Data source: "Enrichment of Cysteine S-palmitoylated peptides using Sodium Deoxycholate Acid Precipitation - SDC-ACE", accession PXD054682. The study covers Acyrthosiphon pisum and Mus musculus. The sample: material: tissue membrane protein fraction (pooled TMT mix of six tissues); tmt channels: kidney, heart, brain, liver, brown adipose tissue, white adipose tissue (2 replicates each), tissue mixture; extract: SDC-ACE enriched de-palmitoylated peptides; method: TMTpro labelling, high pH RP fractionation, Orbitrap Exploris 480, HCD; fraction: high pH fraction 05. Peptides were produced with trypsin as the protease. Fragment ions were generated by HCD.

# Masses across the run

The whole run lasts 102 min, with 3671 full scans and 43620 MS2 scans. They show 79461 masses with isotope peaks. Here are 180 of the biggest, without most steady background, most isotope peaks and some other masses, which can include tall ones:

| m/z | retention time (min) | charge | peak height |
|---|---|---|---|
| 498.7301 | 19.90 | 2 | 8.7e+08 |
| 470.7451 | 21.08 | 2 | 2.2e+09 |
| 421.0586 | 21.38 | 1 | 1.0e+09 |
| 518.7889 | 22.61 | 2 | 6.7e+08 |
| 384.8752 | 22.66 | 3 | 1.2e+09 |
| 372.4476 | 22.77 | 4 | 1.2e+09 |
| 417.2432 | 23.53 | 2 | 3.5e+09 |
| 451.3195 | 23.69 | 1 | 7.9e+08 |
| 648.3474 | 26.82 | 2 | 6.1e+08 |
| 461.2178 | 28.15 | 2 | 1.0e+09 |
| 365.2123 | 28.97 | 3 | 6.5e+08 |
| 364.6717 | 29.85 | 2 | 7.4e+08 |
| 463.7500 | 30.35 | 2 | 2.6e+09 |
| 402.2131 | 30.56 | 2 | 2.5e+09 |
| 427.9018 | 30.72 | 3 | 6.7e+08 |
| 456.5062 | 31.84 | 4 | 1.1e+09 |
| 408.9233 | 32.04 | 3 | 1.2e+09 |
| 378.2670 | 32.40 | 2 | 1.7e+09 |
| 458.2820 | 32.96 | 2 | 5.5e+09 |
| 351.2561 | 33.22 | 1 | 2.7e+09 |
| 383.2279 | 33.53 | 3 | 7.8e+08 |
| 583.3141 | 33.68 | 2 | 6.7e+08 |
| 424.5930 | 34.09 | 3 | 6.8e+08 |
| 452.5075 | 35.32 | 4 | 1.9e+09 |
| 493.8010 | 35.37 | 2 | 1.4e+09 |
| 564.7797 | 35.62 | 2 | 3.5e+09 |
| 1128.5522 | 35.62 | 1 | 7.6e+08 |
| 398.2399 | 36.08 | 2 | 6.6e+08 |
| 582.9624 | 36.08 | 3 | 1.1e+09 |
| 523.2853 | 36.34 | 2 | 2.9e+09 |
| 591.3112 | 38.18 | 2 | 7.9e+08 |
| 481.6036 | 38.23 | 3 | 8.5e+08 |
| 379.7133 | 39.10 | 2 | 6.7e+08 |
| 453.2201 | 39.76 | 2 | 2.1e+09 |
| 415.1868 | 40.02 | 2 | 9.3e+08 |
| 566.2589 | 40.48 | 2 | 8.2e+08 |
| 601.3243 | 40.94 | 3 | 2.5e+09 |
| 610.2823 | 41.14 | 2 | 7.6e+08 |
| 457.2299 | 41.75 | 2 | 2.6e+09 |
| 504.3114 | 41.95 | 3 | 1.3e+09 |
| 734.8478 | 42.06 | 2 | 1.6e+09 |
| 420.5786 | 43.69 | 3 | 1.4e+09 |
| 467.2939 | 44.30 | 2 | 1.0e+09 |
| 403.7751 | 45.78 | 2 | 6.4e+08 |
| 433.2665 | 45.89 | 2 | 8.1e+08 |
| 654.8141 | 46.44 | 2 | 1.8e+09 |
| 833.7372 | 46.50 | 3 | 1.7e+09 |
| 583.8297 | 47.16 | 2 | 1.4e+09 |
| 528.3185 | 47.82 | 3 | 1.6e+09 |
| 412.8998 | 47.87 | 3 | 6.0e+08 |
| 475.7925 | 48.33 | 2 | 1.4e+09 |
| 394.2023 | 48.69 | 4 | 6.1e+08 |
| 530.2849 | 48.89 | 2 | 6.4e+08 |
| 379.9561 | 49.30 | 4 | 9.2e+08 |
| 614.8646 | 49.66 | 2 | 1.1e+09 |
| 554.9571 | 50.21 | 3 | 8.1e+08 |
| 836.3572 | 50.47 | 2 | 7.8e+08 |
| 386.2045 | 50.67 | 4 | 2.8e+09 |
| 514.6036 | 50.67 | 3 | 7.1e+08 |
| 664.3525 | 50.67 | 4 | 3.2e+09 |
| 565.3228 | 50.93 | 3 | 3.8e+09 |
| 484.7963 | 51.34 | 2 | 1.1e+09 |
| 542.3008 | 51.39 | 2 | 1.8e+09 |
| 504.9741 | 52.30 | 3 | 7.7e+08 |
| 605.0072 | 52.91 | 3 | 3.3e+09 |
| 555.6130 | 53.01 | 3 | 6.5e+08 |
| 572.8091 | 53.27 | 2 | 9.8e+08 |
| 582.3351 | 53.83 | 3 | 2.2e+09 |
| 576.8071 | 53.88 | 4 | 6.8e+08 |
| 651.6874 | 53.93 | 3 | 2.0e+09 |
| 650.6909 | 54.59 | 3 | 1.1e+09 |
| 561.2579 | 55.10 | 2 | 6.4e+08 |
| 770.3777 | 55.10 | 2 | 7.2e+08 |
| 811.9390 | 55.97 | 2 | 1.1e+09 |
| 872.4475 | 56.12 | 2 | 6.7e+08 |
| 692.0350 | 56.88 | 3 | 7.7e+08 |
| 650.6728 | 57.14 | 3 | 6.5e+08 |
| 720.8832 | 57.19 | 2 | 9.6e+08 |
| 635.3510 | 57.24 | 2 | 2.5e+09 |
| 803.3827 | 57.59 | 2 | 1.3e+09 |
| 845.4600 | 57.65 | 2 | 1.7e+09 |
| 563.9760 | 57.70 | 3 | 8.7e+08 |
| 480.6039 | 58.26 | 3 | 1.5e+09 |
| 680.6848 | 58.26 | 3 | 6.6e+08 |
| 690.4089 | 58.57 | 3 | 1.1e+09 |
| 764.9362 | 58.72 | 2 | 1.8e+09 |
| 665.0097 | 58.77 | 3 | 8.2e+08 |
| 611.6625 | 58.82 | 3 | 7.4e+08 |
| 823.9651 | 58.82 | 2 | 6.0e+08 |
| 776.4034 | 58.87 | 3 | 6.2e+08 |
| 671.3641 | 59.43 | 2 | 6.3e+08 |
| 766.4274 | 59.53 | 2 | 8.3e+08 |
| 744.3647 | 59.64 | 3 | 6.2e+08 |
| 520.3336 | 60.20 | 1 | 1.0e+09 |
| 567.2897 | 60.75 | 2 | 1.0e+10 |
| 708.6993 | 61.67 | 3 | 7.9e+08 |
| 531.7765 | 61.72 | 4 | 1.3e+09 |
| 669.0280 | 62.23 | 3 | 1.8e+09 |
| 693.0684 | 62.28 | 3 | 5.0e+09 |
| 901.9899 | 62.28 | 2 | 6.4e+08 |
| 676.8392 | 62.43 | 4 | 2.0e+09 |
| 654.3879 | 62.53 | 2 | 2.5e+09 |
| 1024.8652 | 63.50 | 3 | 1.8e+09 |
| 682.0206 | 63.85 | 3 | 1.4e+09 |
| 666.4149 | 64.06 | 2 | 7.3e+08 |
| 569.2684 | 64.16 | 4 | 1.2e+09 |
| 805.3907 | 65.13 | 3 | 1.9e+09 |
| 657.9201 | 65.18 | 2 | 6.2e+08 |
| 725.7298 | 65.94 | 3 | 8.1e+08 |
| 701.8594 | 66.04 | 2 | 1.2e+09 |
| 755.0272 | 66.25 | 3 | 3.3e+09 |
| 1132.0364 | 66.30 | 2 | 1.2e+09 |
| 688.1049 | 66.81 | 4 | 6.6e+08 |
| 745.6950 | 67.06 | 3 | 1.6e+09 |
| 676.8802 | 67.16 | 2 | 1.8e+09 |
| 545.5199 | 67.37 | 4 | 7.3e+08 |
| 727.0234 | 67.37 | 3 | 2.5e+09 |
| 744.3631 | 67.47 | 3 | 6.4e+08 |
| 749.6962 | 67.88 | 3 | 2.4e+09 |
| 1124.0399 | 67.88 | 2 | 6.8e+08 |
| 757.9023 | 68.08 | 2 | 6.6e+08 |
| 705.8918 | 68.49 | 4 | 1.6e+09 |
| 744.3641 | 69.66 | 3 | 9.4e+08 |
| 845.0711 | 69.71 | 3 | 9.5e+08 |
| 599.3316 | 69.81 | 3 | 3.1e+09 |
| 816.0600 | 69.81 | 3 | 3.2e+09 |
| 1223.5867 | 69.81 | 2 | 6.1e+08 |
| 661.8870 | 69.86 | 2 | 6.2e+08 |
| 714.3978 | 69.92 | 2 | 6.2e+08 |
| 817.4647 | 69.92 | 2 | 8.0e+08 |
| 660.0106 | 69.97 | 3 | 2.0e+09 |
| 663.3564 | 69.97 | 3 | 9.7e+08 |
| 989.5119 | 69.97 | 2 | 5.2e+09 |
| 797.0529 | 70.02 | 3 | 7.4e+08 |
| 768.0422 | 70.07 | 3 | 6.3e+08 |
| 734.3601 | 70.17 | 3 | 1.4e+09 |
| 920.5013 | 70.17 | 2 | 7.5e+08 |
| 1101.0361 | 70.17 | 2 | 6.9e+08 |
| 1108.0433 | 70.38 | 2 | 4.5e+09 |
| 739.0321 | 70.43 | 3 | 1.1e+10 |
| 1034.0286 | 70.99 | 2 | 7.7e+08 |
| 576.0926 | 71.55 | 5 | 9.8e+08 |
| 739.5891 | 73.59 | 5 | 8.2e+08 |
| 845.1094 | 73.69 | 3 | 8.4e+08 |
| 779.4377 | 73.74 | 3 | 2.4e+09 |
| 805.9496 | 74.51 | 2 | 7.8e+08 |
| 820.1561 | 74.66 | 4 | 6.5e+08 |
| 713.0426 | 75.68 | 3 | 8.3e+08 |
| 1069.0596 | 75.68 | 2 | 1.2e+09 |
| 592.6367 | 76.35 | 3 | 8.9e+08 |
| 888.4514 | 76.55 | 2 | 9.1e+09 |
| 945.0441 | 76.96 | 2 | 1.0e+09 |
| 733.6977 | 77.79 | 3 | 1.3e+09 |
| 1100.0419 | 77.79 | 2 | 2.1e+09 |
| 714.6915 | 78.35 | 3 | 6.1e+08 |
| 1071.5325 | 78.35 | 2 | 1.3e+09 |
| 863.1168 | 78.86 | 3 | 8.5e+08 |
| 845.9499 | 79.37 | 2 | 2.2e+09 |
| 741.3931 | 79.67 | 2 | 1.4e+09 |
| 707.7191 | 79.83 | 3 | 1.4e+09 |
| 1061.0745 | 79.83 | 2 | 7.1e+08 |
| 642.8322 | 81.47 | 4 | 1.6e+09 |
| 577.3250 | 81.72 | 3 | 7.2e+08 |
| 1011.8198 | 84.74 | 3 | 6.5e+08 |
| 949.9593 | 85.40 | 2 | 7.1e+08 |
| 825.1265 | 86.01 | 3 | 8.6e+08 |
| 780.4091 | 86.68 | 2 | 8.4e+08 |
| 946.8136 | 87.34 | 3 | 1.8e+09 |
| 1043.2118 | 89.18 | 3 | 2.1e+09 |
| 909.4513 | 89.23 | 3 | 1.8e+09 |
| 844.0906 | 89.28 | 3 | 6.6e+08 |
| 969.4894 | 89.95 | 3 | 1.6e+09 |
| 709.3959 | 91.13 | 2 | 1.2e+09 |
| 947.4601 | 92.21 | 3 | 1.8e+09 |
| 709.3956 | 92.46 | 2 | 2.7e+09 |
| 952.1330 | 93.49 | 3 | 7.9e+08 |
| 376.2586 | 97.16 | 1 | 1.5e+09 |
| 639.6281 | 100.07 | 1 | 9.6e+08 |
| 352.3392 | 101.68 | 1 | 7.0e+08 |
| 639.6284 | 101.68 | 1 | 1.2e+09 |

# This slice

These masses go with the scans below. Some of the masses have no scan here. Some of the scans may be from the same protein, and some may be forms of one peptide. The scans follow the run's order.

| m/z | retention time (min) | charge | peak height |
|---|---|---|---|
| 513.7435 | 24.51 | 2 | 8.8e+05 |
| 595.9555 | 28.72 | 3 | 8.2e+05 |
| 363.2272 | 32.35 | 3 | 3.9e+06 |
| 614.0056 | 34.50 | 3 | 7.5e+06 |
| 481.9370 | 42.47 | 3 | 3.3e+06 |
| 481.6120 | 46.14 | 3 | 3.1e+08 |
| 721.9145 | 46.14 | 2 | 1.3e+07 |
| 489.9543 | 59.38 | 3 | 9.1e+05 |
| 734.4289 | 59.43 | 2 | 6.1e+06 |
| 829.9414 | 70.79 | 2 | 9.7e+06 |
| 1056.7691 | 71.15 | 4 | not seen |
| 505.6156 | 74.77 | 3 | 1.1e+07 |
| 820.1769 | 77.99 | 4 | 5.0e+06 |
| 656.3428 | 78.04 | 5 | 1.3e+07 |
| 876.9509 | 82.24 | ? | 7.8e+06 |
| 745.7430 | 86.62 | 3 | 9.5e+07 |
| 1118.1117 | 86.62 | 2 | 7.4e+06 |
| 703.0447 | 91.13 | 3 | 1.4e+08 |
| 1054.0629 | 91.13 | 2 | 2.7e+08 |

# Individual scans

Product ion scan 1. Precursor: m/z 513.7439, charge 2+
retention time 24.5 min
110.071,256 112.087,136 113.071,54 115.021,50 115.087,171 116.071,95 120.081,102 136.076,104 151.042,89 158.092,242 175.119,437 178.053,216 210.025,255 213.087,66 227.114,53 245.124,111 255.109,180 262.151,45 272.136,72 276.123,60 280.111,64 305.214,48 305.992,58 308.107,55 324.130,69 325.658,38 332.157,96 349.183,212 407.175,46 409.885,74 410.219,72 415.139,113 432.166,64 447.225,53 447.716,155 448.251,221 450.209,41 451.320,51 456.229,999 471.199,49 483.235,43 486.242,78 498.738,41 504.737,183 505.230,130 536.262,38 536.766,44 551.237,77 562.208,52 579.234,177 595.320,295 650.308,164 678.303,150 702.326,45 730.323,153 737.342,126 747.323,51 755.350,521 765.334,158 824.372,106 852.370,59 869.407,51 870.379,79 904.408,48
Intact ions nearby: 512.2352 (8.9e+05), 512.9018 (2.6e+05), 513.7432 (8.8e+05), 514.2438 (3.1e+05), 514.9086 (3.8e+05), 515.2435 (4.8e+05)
Match: DRC[+57.0215]FVSSR
Posterior probability: 99%
Fragment assignments:
| m/z | ion |
|---|---|
| 456.229 | y7(2+) |
| 755.350 | y6 |
| 175.119 | y1 |
| 595.320 | y5 |
| 158.092 | y1-17 |
| 448.251 | y4 |
| 349.183 | y3 |
| 504.737 | precursor-18(2+) |
| 255.109 | b2-17 |
| 579.234 | b4 |
| 650.308 | a5 |
| 765.334 | b6 |
| 447.716 | y7-17(2+) |
| 678.303 | b5 |
| 112.087 | R-17 immonium |
| 505.230 | precursor-17(2+) |
| 737.342 | y6-18 |
| 415.139 | b3-17 |
| 245.124 | y2-17 |
| 824.372 | a7 |
| 120.081 | F immonium |
| 332.157 | y3-17 |
| 551.237 | a4 |
| 272.136 | b2 |
| 432.166 | b3 |
| 280.111 | internal-C[+57.0215]F-28 |
| 852.370 | b7 |
| 308.107 | internal-C[+57.0215]F |
| 447.225 | y7-18(2+) |
| 562.208 | b4-17 |
| 747.323 | b6-18 |
| 407.175 | internal-C[+57.0215]FV |
| 262.151 | y2 |

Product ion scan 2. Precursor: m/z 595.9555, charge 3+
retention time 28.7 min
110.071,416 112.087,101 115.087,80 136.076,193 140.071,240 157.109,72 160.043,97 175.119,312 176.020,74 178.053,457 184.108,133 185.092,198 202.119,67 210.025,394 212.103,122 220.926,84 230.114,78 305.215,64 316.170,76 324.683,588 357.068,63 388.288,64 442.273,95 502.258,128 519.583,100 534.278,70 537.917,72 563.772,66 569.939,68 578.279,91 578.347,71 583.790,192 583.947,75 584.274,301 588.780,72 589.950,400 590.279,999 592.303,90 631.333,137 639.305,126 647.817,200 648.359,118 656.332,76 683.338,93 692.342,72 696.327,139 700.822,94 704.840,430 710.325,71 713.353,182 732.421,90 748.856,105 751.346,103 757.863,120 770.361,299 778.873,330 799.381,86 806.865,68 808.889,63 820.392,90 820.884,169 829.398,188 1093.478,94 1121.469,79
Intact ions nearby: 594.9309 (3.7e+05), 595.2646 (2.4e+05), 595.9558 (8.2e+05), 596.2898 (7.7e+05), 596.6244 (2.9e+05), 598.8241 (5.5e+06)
Match: QTMNQYSREPGRYR
Posterior probability: 99%
Fragment assignments:
| m/z | ion |
|---|---|
| 590.279 | precursor-17(3+) |
| 324.683 | y5(2+) |
| 704.840 | y11-17(2+) |
| 589.950 | precursor-18(3+) |
| 778.873 | y12(2+) |
| 175.119 | y1 |
| 770.361 | y12-17(2+) |
| 647.817 | y10-17(2+) |
| 136.076 | Y immonium |
| 583.790 | y9-17(2+) |
| 829.398 | y13(2+) |
| 713.353 | y11(2+) |
| 820.884 | y13-17(2+) |
| 631.333 | y5-17 |
| 502.258 | y8-17(2+) |
| 212.103 | b2-18 |
| 648.359 | y5 |
| 112.087 | R-17 immonium |
| 519.583 | y12(3+) |
| 592.303 | y9(2+) |
| 820.392 | y13-18(2+) |
| 1121.469 | b9-17 |
| 230.114 | b2 |
| 656.332 | y10(2+) |
| 316.170 | y5-17(2+) |
| 157.109 | y1-18 |
| 534.278 | y4-17 |
| 202.119 | a2 |

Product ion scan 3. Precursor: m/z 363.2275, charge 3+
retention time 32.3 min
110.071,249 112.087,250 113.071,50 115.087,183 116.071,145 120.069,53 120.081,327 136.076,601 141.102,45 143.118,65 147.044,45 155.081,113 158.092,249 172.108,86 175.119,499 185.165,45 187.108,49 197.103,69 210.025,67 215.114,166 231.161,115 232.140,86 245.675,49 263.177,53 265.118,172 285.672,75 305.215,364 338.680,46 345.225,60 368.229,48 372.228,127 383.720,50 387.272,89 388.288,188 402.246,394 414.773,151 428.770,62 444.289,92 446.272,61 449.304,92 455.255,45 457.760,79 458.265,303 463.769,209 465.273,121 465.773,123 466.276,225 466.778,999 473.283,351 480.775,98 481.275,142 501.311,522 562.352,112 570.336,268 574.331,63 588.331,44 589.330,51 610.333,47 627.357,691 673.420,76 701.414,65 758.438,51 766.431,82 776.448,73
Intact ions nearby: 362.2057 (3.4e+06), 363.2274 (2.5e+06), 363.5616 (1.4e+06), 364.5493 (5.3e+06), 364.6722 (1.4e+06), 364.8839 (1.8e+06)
Match: [+304.2071]-RGPAGIGR
Posterior probability: 99%
Fragment assignments:
| m/z | ion |
|---|---|
| 627.357 | y7 |
| 501.311 | b2-17 |
| 175.119 | y1 |
| 402.246 | y4 |
| 305.215 | tag ion |
| 473.283 | y5 |
| 570.336 | y6 |
| 112.087 | R-17 immonium |
| 158.092 | y1-17 |
| 215.114 | y2-17 |
| 372.228 | b5(2+) |
| 231.161 | b1(2+) |
| 232.140 | y2 |
| 285.672 | y6(2+) |
| 428.770 | b6(2+) |
| 345.225 | y3 |
| 610.333 | y7-17 |

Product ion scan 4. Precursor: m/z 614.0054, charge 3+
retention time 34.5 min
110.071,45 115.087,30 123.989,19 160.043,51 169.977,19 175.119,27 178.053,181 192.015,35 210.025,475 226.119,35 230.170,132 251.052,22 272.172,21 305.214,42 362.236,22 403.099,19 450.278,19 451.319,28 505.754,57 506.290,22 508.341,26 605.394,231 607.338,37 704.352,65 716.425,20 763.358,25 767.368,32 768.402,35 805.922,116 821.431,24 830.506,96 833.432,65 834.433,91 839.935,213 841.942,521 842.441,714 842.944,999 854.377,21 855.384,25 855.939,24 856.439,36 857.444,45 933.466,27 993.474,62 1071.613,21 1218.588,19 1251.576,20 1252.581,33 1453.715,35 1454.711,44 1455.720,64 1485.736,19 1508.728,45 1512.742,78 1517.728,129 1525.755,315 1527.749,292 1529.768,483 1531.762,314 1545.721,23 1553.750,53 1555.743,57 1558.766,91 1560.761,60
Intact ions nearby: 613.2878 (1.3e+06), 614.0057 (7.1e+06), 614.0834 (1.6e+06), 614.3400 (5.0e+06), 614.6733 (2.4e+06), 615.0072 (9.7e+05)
Match: [+304.2071]-GGSTC[+57.0215]SRPQPGK[+304.2071]
Posterior probability: 90%
Fragment assignments:
| m/z | ion |
|---|---|
| 605.394 | y3 |
| 830.506 | y5 |
| 993.474 | b7-17 |
| 505.754 | b7(2+) |
| 305.214 | tag ion |
| 607.338 | b4 |
| 767.368 | b5 |
| 451.319 | y1 |
| 508.341 | y2 |
| 506.290 | b3 |
| 362.236 | b1 |
| 716.425 | y4-17 |
| 1218.588 | b9-17 |

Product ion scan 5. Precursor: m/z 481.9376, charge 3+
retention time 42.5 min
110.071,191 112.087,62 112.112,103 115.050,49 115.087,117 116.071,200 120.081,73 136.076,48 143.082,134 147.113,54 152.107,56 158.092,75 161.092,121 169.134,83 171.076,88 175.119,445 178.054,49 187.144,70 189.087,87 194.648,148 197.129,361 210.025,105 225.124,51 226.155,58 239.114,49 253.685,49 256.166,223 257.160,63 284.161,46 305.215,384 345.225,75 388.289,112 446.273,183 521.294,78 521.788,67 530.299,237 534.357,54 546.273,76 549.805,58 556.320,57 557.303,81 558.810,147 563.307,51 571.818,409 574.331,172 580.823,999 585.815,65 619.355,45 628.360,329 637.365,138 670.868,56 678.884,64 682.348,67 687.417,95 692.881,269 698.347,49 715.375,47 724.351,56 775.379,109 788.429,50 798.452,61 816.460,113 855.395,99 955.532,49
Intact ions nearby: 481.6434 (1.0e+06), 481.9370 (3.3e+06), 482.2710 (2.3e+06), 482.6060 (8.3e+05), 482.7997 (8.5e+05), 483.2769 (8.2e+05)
Match: unknown

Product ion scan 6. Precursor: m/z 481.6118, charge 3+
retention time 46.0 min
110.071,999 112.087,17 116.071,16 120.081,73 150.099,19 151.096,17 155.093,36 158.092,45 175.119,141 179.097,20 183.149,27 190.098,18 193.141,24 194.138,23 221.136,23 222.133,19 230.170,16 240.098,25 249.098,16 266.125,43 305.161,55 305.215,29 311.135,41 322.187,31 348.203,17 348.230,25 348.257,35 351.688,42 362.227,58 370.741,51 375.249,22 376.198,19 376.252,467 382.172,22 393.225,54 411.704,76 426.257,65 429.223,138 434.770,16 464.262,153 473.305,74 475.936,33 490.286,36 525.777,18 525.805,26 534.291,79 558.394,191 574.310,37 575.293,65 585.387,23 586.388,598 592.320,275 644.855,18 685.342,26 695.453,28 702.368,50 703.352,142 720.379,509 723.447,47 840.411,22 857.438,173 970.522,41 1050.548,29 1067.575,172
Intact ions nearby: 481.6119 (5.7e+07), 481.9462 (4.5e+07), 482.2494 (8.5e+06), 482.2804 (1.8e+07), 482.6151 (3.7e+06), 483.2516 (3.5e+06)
Match: [+304.2071]-APLHQQAAFR
Posterior probability: 99%
Fragment assignments:
| m/z | ion |
|---|---|
| 110.071 | H immonium |
| 586.388 | b3 |
| 720.379 | y6 |
| 376.252 | b1 |
| 592.320 | y5 |
| 558.394 | a3 |
| 857.438 | y7 |
| 1067.575 | y9 |
| 464.262 | y4 |
| 703.352 | y6-17 |
| 175.119 | y1 |
| 429.223 | y7(2+) |
| 534.291 | y9(2+) |
| 473.305 | b2 |
| 120.081 | F immonium |
| 426.257 | b5(2+) |
| 575.293 | y5-17 |
| 362.227 | b4(2+) |
| 305.161 | y2-17 |
| 393.225 | y3 |
| 723.447 | b4 |
| 158.092 | y1-17 |
| 266.125 | internal-HQ |
| 970.522 | y8 |
| 490.286 | b6(2+) |
| 348.257 | a1 |
| 475.936 | precursor-17(3+) |
| 322.187 | y2 |
| 305.215 | tag ion |
| 1050.548 | y9-17 |
| 695.453 | a4 |
| 525.805 | b7(2+) |
| 840.411 | y7-17 |
| 376.198 | y3-17 |
| 525.777 | y9-17(2+) |
| 348.203 | internal-PLH |
| 112.087 | R-17 immonium |

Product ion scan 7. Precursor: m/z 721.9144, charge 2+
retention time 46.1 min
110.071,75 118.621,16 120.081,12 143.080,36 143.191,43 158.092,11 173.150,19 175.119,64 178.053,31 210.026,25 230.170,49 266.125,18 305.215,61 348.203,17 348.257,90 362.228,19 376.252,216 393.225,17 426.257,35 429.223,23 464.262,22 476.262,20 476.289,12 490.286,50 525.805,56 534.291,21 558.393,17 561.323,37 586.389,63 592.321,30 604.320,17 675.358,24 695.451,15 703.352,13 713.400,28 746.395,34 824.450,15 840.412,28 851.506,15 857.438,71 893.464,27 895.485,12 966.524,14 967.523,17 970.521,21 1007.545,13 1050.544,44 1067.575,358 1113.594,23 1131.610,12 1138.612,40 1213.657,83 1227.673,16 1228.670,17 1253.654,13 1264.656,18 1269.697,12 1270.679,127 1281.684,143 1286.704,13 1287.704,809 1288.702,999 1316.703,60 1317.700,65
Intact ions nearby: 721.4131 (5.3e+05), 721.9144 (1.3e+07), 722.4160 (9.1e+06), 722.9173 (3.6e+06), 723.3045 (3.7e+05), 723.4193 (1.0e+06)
Same neutral mass as scan 6, at another charge and at about the same time. Shared peaks include scan 6's y3, y4, y5, y7, y7(2+), y8, y9 and y9(2+).
Match: [+304.2071]-APLHQQAAFR
Posterior probability: 99%
Fragment assignments:
| m/z | ion |
|---|---|
| 1067.575 | y9 |
| 376.252 | b1 |
| 348.257 | a1 |
| 110.071 | H immonium |
| 857.438 | y7 |
| 175.119 | y1 |
| 586.389 | b3 |
| 305.215 | tag ion |
| 525.805 | b7(2+) |
| 490.286 | b6(2+) |
| 1050.544 | y9-17 |
| 561.323 | b8(2+) |
| 426.257 | b5(2+) |
| 592.321 | y5 |
| 840.412 | y7-17 |
| 713.400 | precursor-17(2+) |
| 675.358 | internal-PLHQQA |
| 429.223 | y7(2+) |
| 464.262 | y4 |
| 970.521 | y8 |
| 534.291 | y9(2+) |
| 476.262 | internal-PLHQ |
| 604.320 | internal-PLHQQ |
| 348.203 | internal-PLH |
| 393.225 | y3 |
| 558.393 | a3 |
| 851.506 | b5 |
| 703.352 | y6-17 |
| 120.081 | F immonium |
| 158.092 | y1-17 |

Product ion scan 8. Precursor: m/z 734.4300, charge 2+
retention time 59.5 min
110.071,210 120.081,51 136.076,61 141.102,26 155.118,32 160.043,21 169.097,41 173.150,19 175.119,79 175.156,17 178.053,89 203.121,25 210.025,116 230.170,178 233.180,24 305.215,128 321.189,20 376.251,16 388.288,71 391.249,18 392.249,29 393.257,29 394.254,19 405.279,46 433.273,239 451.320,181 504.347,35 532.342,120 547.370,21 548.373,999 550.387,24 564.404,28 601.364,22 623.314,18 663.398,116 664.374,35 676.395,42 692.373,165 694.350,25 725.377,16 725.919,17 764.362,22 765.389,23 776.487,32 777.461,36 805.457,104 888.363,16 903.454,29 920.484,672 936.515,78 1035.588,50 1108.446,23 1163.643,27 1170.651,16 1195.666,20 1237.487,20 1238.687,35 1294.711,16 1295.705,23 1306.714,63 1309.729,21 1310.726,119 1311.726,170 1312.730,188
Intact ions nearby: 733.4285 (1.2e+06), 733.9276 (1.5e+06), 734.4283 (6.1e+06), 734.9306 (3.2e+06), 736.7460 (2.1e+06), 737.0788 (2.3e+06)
Match: [+304.2071]-QVC[+57.0215]IDPK[+304.2071]
Posterior probability: 99%
Fragment assignments:
| m/z | ion |
|---|---|
| 548.373 | y2 |
| 920.484 | b5 |
| 433.273 | b1 |
| 451.320 | y1 |
| 692.373 | b3 |
| 305.215 | tag ion |
| 532.342 | b2 |
| 663.398 | y3 |
| 805.457 | b4 |
| 936.515 | y5 |
| 1035.588 | y6 |
| 405.279 | a1 |
| 777.461 | a4 |
| 504.347 | a2 |
| 664.374 | a3 |
| 776.487 | y4 |
| 903.454 | b5-17 |
| 725.919 | precursor-17(2+) |

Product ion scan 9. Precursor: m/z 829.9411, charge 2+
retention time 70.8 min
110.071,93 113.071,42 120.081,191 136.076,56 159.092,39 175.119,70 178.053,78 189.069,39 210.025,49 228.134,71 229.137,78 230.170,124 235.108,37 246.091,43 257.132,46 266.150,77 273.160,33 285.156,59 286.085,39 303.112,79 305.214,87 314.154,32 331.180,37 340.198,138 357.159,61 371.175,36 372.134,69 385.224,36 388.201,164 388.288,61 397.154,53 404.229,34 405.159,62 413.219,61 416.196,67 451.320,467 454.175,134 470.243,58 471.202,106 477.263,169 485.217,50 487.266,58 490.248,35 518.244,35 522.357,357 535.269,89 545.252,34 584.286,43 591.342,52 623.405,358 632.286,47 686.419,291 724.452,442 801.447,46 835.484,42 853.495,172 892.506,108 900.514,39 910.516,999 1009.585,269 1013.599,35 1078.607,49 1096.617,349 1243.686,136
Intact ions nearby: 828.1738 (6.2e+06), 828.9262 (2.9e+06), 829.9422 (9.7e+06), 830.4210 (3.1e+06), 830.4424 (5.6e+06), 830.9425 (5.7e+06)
Match: GMGGLFSVGETTAK[+304.2071]
Posterior probability: 99%
Fragment assignments:
| m/z | ion |
|---|---|
| 910.516 | y6 |
| 451.320 | y1 |
| 724.452 | y4 |
| 623.405 | y3 |
| 522.357 | y2 |
| 1096.617 | y8 |
| 1009.585 | y7 |
| 120.081 | F immonium |
| 853.495 | y5 |
| 388.201 | a5 |
| 1243.686 | y9 |
| 892.506 | y6-18 |
| 305.214 | tag ion |
| 303.112 | b4 |
| 228.134 | internal-GGL |
| 416.196 | b5 |
| 1078.607 | y8-18 |
| 632.286 | b7-18 |
| 246.091 | b3 |
| 835.484 | y5-18 |
| 189.069 | b2 |
| 235.108 | internal-FS |
| 545.252 | b6-18 |

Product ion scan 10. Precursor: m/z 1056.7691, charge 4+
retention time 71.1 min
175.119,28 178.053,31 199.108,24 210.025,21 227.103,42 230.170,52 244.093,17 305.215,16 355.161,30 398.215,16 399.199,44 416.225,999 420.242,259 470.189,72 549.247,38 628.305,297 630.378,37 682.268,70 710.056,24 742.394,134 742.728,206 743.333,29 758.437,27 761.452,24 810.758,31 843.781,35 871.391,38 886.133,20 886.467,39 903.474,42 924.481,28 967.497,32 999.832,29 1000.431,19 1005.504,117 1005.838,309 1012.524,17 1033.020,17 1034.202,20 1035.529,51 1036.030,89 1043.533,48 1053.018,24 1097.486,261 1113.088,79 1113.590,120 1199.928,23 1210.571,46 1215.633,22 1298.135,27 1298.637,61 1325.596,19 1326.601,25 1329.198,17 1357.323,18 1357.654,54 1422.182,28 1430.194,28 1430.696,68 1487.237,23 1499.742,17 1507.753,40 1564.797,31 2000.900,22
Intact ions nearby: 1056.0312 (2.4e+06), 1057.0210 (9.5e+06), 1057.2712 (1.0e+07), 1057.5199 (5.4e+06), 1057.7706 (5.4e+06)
Match: [+304.2071]-DPIQMSLK[+304.2071]GC[+57.0215]RTNN[+0.9840]GFVQNEDIPEQDPDPGSR
Posterior probability: 75%
Other candidates: [+304.2071]-DPIQMSLK[+304.2071]GC[+57.0215]RTN[+0.9840]NGFVQNEDIPEQDPDPGSR - 10%
Fragment assignments, taking the likeliest candidate:
| m/z | ion |
|---|---|
| 416.225 | y4 |
| 1005.838 | b21(3+)+i |
| 628.305 | y6 |
| 1097.486 | y10 |
| 420.242 | b1 |
| 742.728 | b14(3+)+i |
| 742.394 | b14(3+) |
| 1113.590 | b14(2+)+i |
| 1005.504 | b21(3+) |
| 1113.088 | b14(2+) |
| 470.189 | internal-PEQD |
| 682.268 | internal-PEQDPD |
| 1210.571 | y11 |
| 399.199 | y4-17 |
| 227.103 | internal-PE |
| 1507.753 | b21(2+) |
| 886.467 | b18(3+)+i |
| 871.391 | y8 |
| 549.247 | y10(2+) |
| 630.378 | b3 |
| 355.161 | internal-PEQ |
| 743.333 | y7 |
| 175.119 | y1 |
| 758.437 | b4 |
| 1326.601 | y12+i |
| 761.452 | b8(2+) |
| 199.108 | internal-PE-28 |
| 886.133 | b18(3+) |
| 1000.431 | y9 |
| 1325.596 | y12 |
| 244.093 | internal-NE |
| 305.215 | tag ion |
| 398.215 | y4-18 |

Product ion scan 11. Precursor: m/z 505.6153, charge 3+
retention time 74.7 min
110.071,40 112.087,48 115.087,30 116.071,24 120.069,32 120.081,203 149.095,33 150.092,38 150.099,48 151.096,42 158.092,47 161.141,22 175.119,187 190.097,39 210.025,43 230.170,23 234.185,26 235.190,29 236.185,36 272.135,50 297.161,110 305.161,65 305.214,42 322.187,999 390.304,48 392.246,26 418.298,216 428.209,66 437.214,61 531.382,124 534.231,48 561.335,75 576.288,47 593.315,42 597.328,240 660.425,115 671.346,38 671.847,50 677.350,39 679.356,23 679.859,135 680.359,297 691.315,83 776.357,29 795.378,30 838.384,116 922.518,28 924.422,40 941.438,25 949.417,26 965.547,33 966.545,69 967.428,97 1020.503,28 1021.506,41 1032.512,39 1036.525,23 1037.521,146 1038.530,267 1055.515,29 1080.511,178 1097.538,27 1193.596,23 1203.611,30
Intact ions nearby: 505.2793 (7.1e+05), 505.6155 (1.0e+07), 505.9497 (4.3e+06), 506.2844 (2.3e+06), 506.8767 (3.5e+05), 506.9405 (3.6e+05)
Match: [+304.2071]-ILEFDRDFR
Posterior probability: 99%
Fragment assignments:
| m/z | ion |
|---|---|
| 322.187 | y2 |
| 597.328 | b7(2+) |
| 418.298 | b1 |
| 120.081 | F immonium |
| 175.119 | y1 |
| 1080.511 | y8-17 |
| 531.382 | b2 |
| 838.384 | y6-17 |
| 660.425 | b3 |
| 297.161 | y4(2+) |
| 967.428 | y7-17 |
| 691.315 | y5-17 |
| 428.209 | y6(2+) |
| 305.161 | y2-17 |
| 437.214 | y3 |
| 272.135 | internal-DR |
| 534.231 | internal-FDRD |
| 390.304 | a1 |
| 112.087 | R-17 immonium |
| 576.288 | y4-17 |
| 158.092 | y1-17 |
| 593.315 | y4 |
| 305.214 | tag ion |
| 922.518 | b5 |
| 1097.538 | y8 |

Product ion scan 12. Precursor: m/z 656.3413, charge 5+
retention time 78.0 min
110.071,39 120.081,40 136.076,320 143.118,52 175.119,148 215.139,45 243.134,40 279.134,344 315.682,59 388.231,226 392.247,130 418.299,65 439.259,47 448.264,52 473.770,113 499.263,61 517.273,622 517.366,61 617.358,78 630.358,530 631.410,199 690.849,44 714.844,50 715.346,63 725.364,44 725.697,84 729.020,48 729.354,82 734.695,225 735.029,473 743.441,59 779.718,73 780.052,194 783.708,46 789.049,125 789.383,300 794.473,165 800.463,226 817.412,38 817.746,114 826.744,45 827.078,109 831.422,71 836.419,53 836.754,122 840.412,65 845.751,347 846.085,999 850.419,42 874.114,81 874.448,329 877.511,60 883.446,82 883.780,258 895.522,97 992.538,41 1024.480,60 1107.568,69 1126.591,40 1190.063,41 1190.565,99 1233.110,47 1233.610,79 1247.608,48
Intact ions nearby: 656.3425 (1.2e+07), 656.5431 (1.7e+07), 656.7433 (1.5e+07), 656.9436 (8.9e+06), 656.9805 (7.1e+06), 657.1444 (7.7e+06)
Match: [+304.2071]-SPQIFDDERC[+57.0215]RHQVEYLGLLENVR
Posterior probability: 99%
Fragment assignments:
| m/z | ion |
|---|---|
| 846.085 | b18(3+)+i |
| 517.273 | y4 |
| 630.358 | y5 |
| 735.029 | b15(3+)+i |
| 845.751 | b18(3+) |
| 136.076 | Y immonium |
| 789.383 | b16(3+)+i |
| 388.231 | y3 |
| 800.463 | y7 |
| 734.695 | b15(3+) |
| 175.119 | y1 |
| 392.247 | b1 |
| 789.049 | b16(3+) |
| 827.078 | b17(3+)+i |
| 883.446 | b19(3+) |
| 617.358 | b3 |
| 1107.568 | b7 |
| 499.263 | y4-18 |
| 877.511 | b5 |
| 315.682 | y5(2+) |
| 743.441 | y6 |
| 215.139 | internal-LE-28 |
| 826.744 | b17(3+) |
| 992.538 | b6 |
| 120.081 | F immonium |
| 243.134 | internal-LE |
| 110.071 | H immonium |

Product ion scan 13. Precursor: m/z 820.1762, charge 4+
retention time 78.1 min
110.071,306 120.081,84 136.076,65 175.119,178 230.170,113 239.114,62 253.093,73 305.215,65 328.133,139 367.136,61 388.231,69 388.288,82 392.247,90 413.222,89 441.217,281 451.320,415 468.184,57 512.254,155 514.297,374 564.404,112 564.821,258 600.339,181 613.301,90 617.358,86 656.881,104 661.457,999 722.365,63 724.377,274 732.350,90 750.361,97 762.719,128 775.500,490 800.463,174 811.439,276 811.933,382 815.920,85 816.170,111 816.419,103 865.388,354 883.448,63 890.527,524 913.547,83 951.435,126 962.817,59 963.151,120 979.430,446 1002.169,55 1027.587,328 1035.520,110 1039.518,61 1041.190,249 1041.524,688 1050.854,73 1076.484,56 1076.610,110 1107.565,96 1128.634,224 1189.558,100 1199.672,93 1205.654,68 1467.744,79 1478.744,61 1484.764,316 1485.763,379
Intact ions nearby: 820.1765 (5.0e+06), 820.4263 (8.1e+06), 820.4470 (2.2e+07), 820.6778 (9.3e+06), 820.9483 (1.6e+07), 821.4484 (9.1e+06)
The same neutral mass as scan 12, at another charge and at about the same time. The peaks in common include scan 12's b1, b3, b7, b19(3+), y1, y3 and y7.
Match: [+304.2071]-SPQIFDDERC[+57.0215]RHQVEYLGLLENVR
Posterior probability: 99%
Fragment assignments:
| m/z | ion |
|---|---|
| 110.071 | H immonium |
| 724.377 | y17(3+) |
| 175.119 | y1 |
| 800.463 | y7 |
| 762.719 | y18(3+) |
| 963.151 | y23(3+)+i |
| 816.170 | precursor-17(4+)+i |
| 1076.610 | y9 |
| 816.419 | precursor-17(4+)+2i |
| 1107.565 | b7 |
| 392.247 | b1 |
| 617.358 | b3 |
| 815.920 | precursor-17(4+) |
| 120.081 | F immonium |
| 913.547 | y8 |
| 388.231 | y3 |
| 1205.654 | y10 |
| 136.076 | Y immonium |
| 305.215 | tag ion |
| 722.365 | y23(4+) |
| 883.448 | b19(3+) |
| 962.817 | y23(3+) |
| 1002.169 | b22(3+) |

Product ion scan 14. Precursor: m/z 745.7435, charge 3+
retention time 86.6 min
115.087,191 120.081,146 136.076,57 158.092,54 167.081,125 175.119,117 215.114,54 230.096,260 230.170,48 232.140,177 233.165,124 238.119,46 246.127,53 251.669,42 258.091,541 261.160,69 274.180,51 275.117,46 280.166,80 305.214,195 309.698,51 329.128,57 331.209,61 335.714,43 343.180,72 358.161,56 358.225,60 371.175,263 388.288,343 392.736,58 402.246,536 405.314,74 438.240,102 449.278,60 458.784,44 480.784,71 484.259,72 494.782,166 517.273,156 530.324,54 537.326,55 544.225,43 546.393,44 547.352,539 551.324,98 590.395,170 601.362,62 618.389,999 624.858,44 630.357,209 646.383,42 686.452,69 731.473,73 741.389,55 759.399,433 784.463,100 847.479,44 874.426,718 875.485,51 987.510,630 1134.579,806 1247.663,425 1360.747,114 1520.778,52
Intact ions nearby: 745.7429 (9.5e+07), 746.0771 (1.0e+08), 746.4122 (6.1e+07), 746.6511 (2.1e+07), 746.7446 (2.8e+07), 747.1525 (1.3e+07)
Match: [+304.2071]-KNAPC[+57.0215]ILFIDEIDAVGR
Posterior probability: 90%
Other candidates: K[+304.2071]NAPC[+57.0215]ILFIDEIDAVGR - 10%
Fragment assignments, taking the likeliest candidate:
| m/z | ion |
|---|---|
| 618.389 | b3 |
| 1134.579 | y10 |
| 874.426 | y8 |
| 987.510 | y9 |
| 258.091 | internal-PC[+57.0215] |
| 547.352 | b2 |
| 402.246 | y4 |
| 759.399 | y7 |
| 1247.663 | y11 |
| 371.175 | internal-PC[+57.0215]I |
| 230.096 | internal-PC[+57.0215]-28 |
| 630.357 | y6 |
| 305.214 | tag ion |
| 232.140 | y2 |
| 590.395 | a3 |
| 494.782 | b6(2+) |
| 517.273 | y5 |
| 120.081 | F immonium |
| 233.165 | internal-LF-28 |
| 175.119 | y1 |
| 1360.747 | y12 |
| 438.240 | b5(2+) |
| 551.324 | b7(2+) |
| 405.314 | a1 |
| 484.259 | internal-PC[+57.0215]IL |
| 261.160 | internal-LF |
| 601.362 | b3-17 |
| 331.209 | y3 |
| 358.225 | b4(2+) |
| 329.128 | internal-APC[+57.0215] |
| 358.161 | internal-IDE |
| 741.389 | y7-18 |
| 530.324 | b2-17 |
| 158.092 | y1-17 |
| 215.114 | y2-17 |
| 1520.778 | y13 |
| 274.180 | b2(2+) |
| 309.698 | b3(2+) |
| 624.858 | b8(2+) |

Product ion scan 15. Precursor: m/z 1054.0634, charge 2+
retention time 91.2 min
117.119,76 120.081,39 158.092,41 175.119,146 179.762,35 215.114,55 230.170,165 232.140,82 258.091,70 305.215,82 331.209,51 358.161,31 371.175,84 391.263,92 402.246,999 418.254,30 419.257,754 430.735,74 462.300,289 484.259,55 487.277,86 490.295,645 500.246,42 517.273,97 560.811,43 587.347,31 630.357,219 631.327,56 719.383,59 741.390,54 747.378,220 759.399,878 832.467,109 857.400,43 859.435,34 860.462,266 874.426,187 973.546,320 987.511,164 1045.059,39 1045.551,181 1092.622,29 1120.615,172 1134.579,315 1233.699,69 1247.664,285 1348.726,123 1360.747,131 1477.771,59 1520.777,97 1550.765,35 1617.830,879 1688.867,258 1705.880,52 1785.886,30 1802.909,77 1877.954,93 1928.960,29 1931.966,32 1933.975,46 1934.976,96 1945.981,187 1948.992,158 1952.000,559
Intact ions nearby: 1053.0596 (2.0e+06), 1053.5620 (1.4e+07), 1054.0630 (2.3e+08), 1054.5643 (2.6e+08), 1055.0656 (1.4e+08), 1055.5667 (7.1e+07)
Against scan 14, this peptide measures about 128.10 Da lighter. Recurring here: that scan's y6, y7, y8, y9, y10, y11, y12 and y13. Shifted by that mass: scan 14's b2 to 419.257 (b1 here), b3 to 490.295 (b2 here).
Match: [+304.2071]-NAPC[+57.0215]ILFIDEIDAVGR
Posterior probability: 99%
Fragment assignments:
| m/z | ion |
|---|---|
| 402.246 | y4 |
| 1617.830 | y14 |
| 759.399 | y7 |
| 419.257 | b1 |
| 490.295 | b2 |
| 973.546 | b6 |
| 1134.579 | y10 |
| 462.300 | a2 |
| 1247.664 | y11 |
| 860.462 | b5 |
| 1688.867 | y15 |
| 747.378 | b4 |
| 630.357 | y6 |
| 874.426 | y8 |
| 1045.551 | precursor-17(2+) |
| 1120.615 | b7 |
| 987.511 | y9 |
| 175.119 | y1 |
| 1360.747 | y12 |
| 1348.726 | b9 |
| 832.467 | a5 |
| 517.273 | y5 |
| 1520.777 | y13 |
| 391.263 | a1 |
| 371.175 | internal-PC[+57.0215]I |
| 305.215 | tag ion |
| 232.140 | y2 |
| 258.091 | internal-PC[+57.0215] |
| 1233.699 | b8 |
| 1477.771 | b10 |
| 719.383 | a4 |
| 631.327 | internal-PC[+57.0215]ILF |
| 484.259 | internal-PC[+57.0215]IL |
| 215.114 | y2-17 |
| 741.390 | y7-18 |
| 1705.880 | b12 |
| 331.209 | y3 |
| 857.400 | y8-17 |
| 500.246 | y5-17 |
| 158.092 | y1-17 |
| 1045.059 | precursor-18(2+) |
| 120.081 | F immonium |
| 587.347 | b3 |
| 358.161 | internal-IDE |
| 1092.622 | a7 |

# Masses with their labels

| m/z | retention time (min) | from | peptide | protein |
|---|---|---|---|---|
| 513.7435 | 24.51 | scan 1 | DRC[+57.0215]FVSSR | Slc3a1 |
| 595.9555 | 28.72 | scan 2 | QTMNQYSREPGRYR | Slc3a1 |
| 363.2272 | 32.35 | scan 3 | [+304.2071]-RGPAGIGR | Afg3l2 |
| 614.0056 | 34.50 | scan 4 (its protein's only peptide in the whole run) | [+304.2071]-GGSTC[+57.0215]SRPQPGK[+304.2071] | Hpn (rests on one peptide) |
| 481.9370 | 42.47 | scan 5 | unassigned | - |
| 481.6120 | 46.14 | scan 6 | [+304.2071]-APLHQQAAFR | Slc3a1 |
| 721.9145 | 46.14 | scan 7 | [+304.2071]-APLHQQAAFR | Slc3a1 |
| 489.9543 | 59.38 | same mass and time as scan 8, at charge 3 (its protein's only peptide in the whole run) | [+304.2071]-QVC[+57.0215]IDPK[+304.2071] | Cxcl12 (rests on one peptide) |
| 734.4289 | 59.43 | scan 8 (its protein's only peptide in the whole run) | [+304.2071]-QVC[+57.0215]IDPK[+304.2071] | Cxcl12 (rests on one peptide) |
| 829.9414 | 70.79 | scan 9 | GMGGLFSVGETTAK[+304.2071] | Afg3l2 |
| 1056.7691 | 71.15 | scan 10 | [+304.2071]-DPIQMSLK[+304.2071]GC[+57.0215]RTNN[+0.9840]GFVQNEDIPEQDPDPGSR (site uncertain) | Slc3a1 |
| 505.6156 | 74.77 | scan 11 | [+304.2071]-ILEFDRDFR | Myo1d |
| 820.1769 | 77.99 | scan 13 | [+304.2071]-SPQIFDDERC[+57.0215]RHQVEYLGLLENVR | Myo1d |
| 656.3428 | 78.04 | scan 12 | [+304.2071]-SPQIFDDERC[+57.0215]RHQVEYLGLLENVR | Myo1d |
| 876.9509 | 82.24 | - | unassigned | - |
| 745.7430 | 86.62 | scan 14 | [+304.2071]-KNAPC[+57.0215]ILFIDEIDAVGR (site uncertain) | Afg3l2 |
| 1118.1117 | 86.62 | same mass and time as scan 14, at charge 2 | [+304.2071]-KNAPC[+57.0215]ILFIDEIDAVGR (site uncertain) | Afg3l2 |
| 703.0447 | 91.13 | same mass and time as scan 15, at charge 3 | [+304.2071]-NAPC[+57.0215]ILFIDEIDAVGR | Afg3l2 |
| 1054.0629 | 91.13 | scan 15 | [+304.2071]-NAPC[+57.0215]ILFIDEIDAVGR | Afg3l2 |

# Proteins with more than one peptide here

- Scans 1, 2, 6, 7 and 10: 4 peptides of Amino acid transporter heavy chain SLC3A1 (Slc3a1, Q91WV7). These scans cover residues 9-40, 365-378 and 654-671 of its 685 residues.
- Scans 3, 9, 14 and 15: 4 peptides of Mitochondrial inner membrane m-AAA protease component AFG3L2 (Afg3l2, Q8JZQ2). These scans cover residues 272-279, 283-296 and 397-413 of its 802 residues.
- Scans 11, 12 and 13: 2 peptides of Unconventional myosin-Id (Myo1d, Q5SYD0). These scans cover residues 496-504 and 597-620 of its 1006 residues.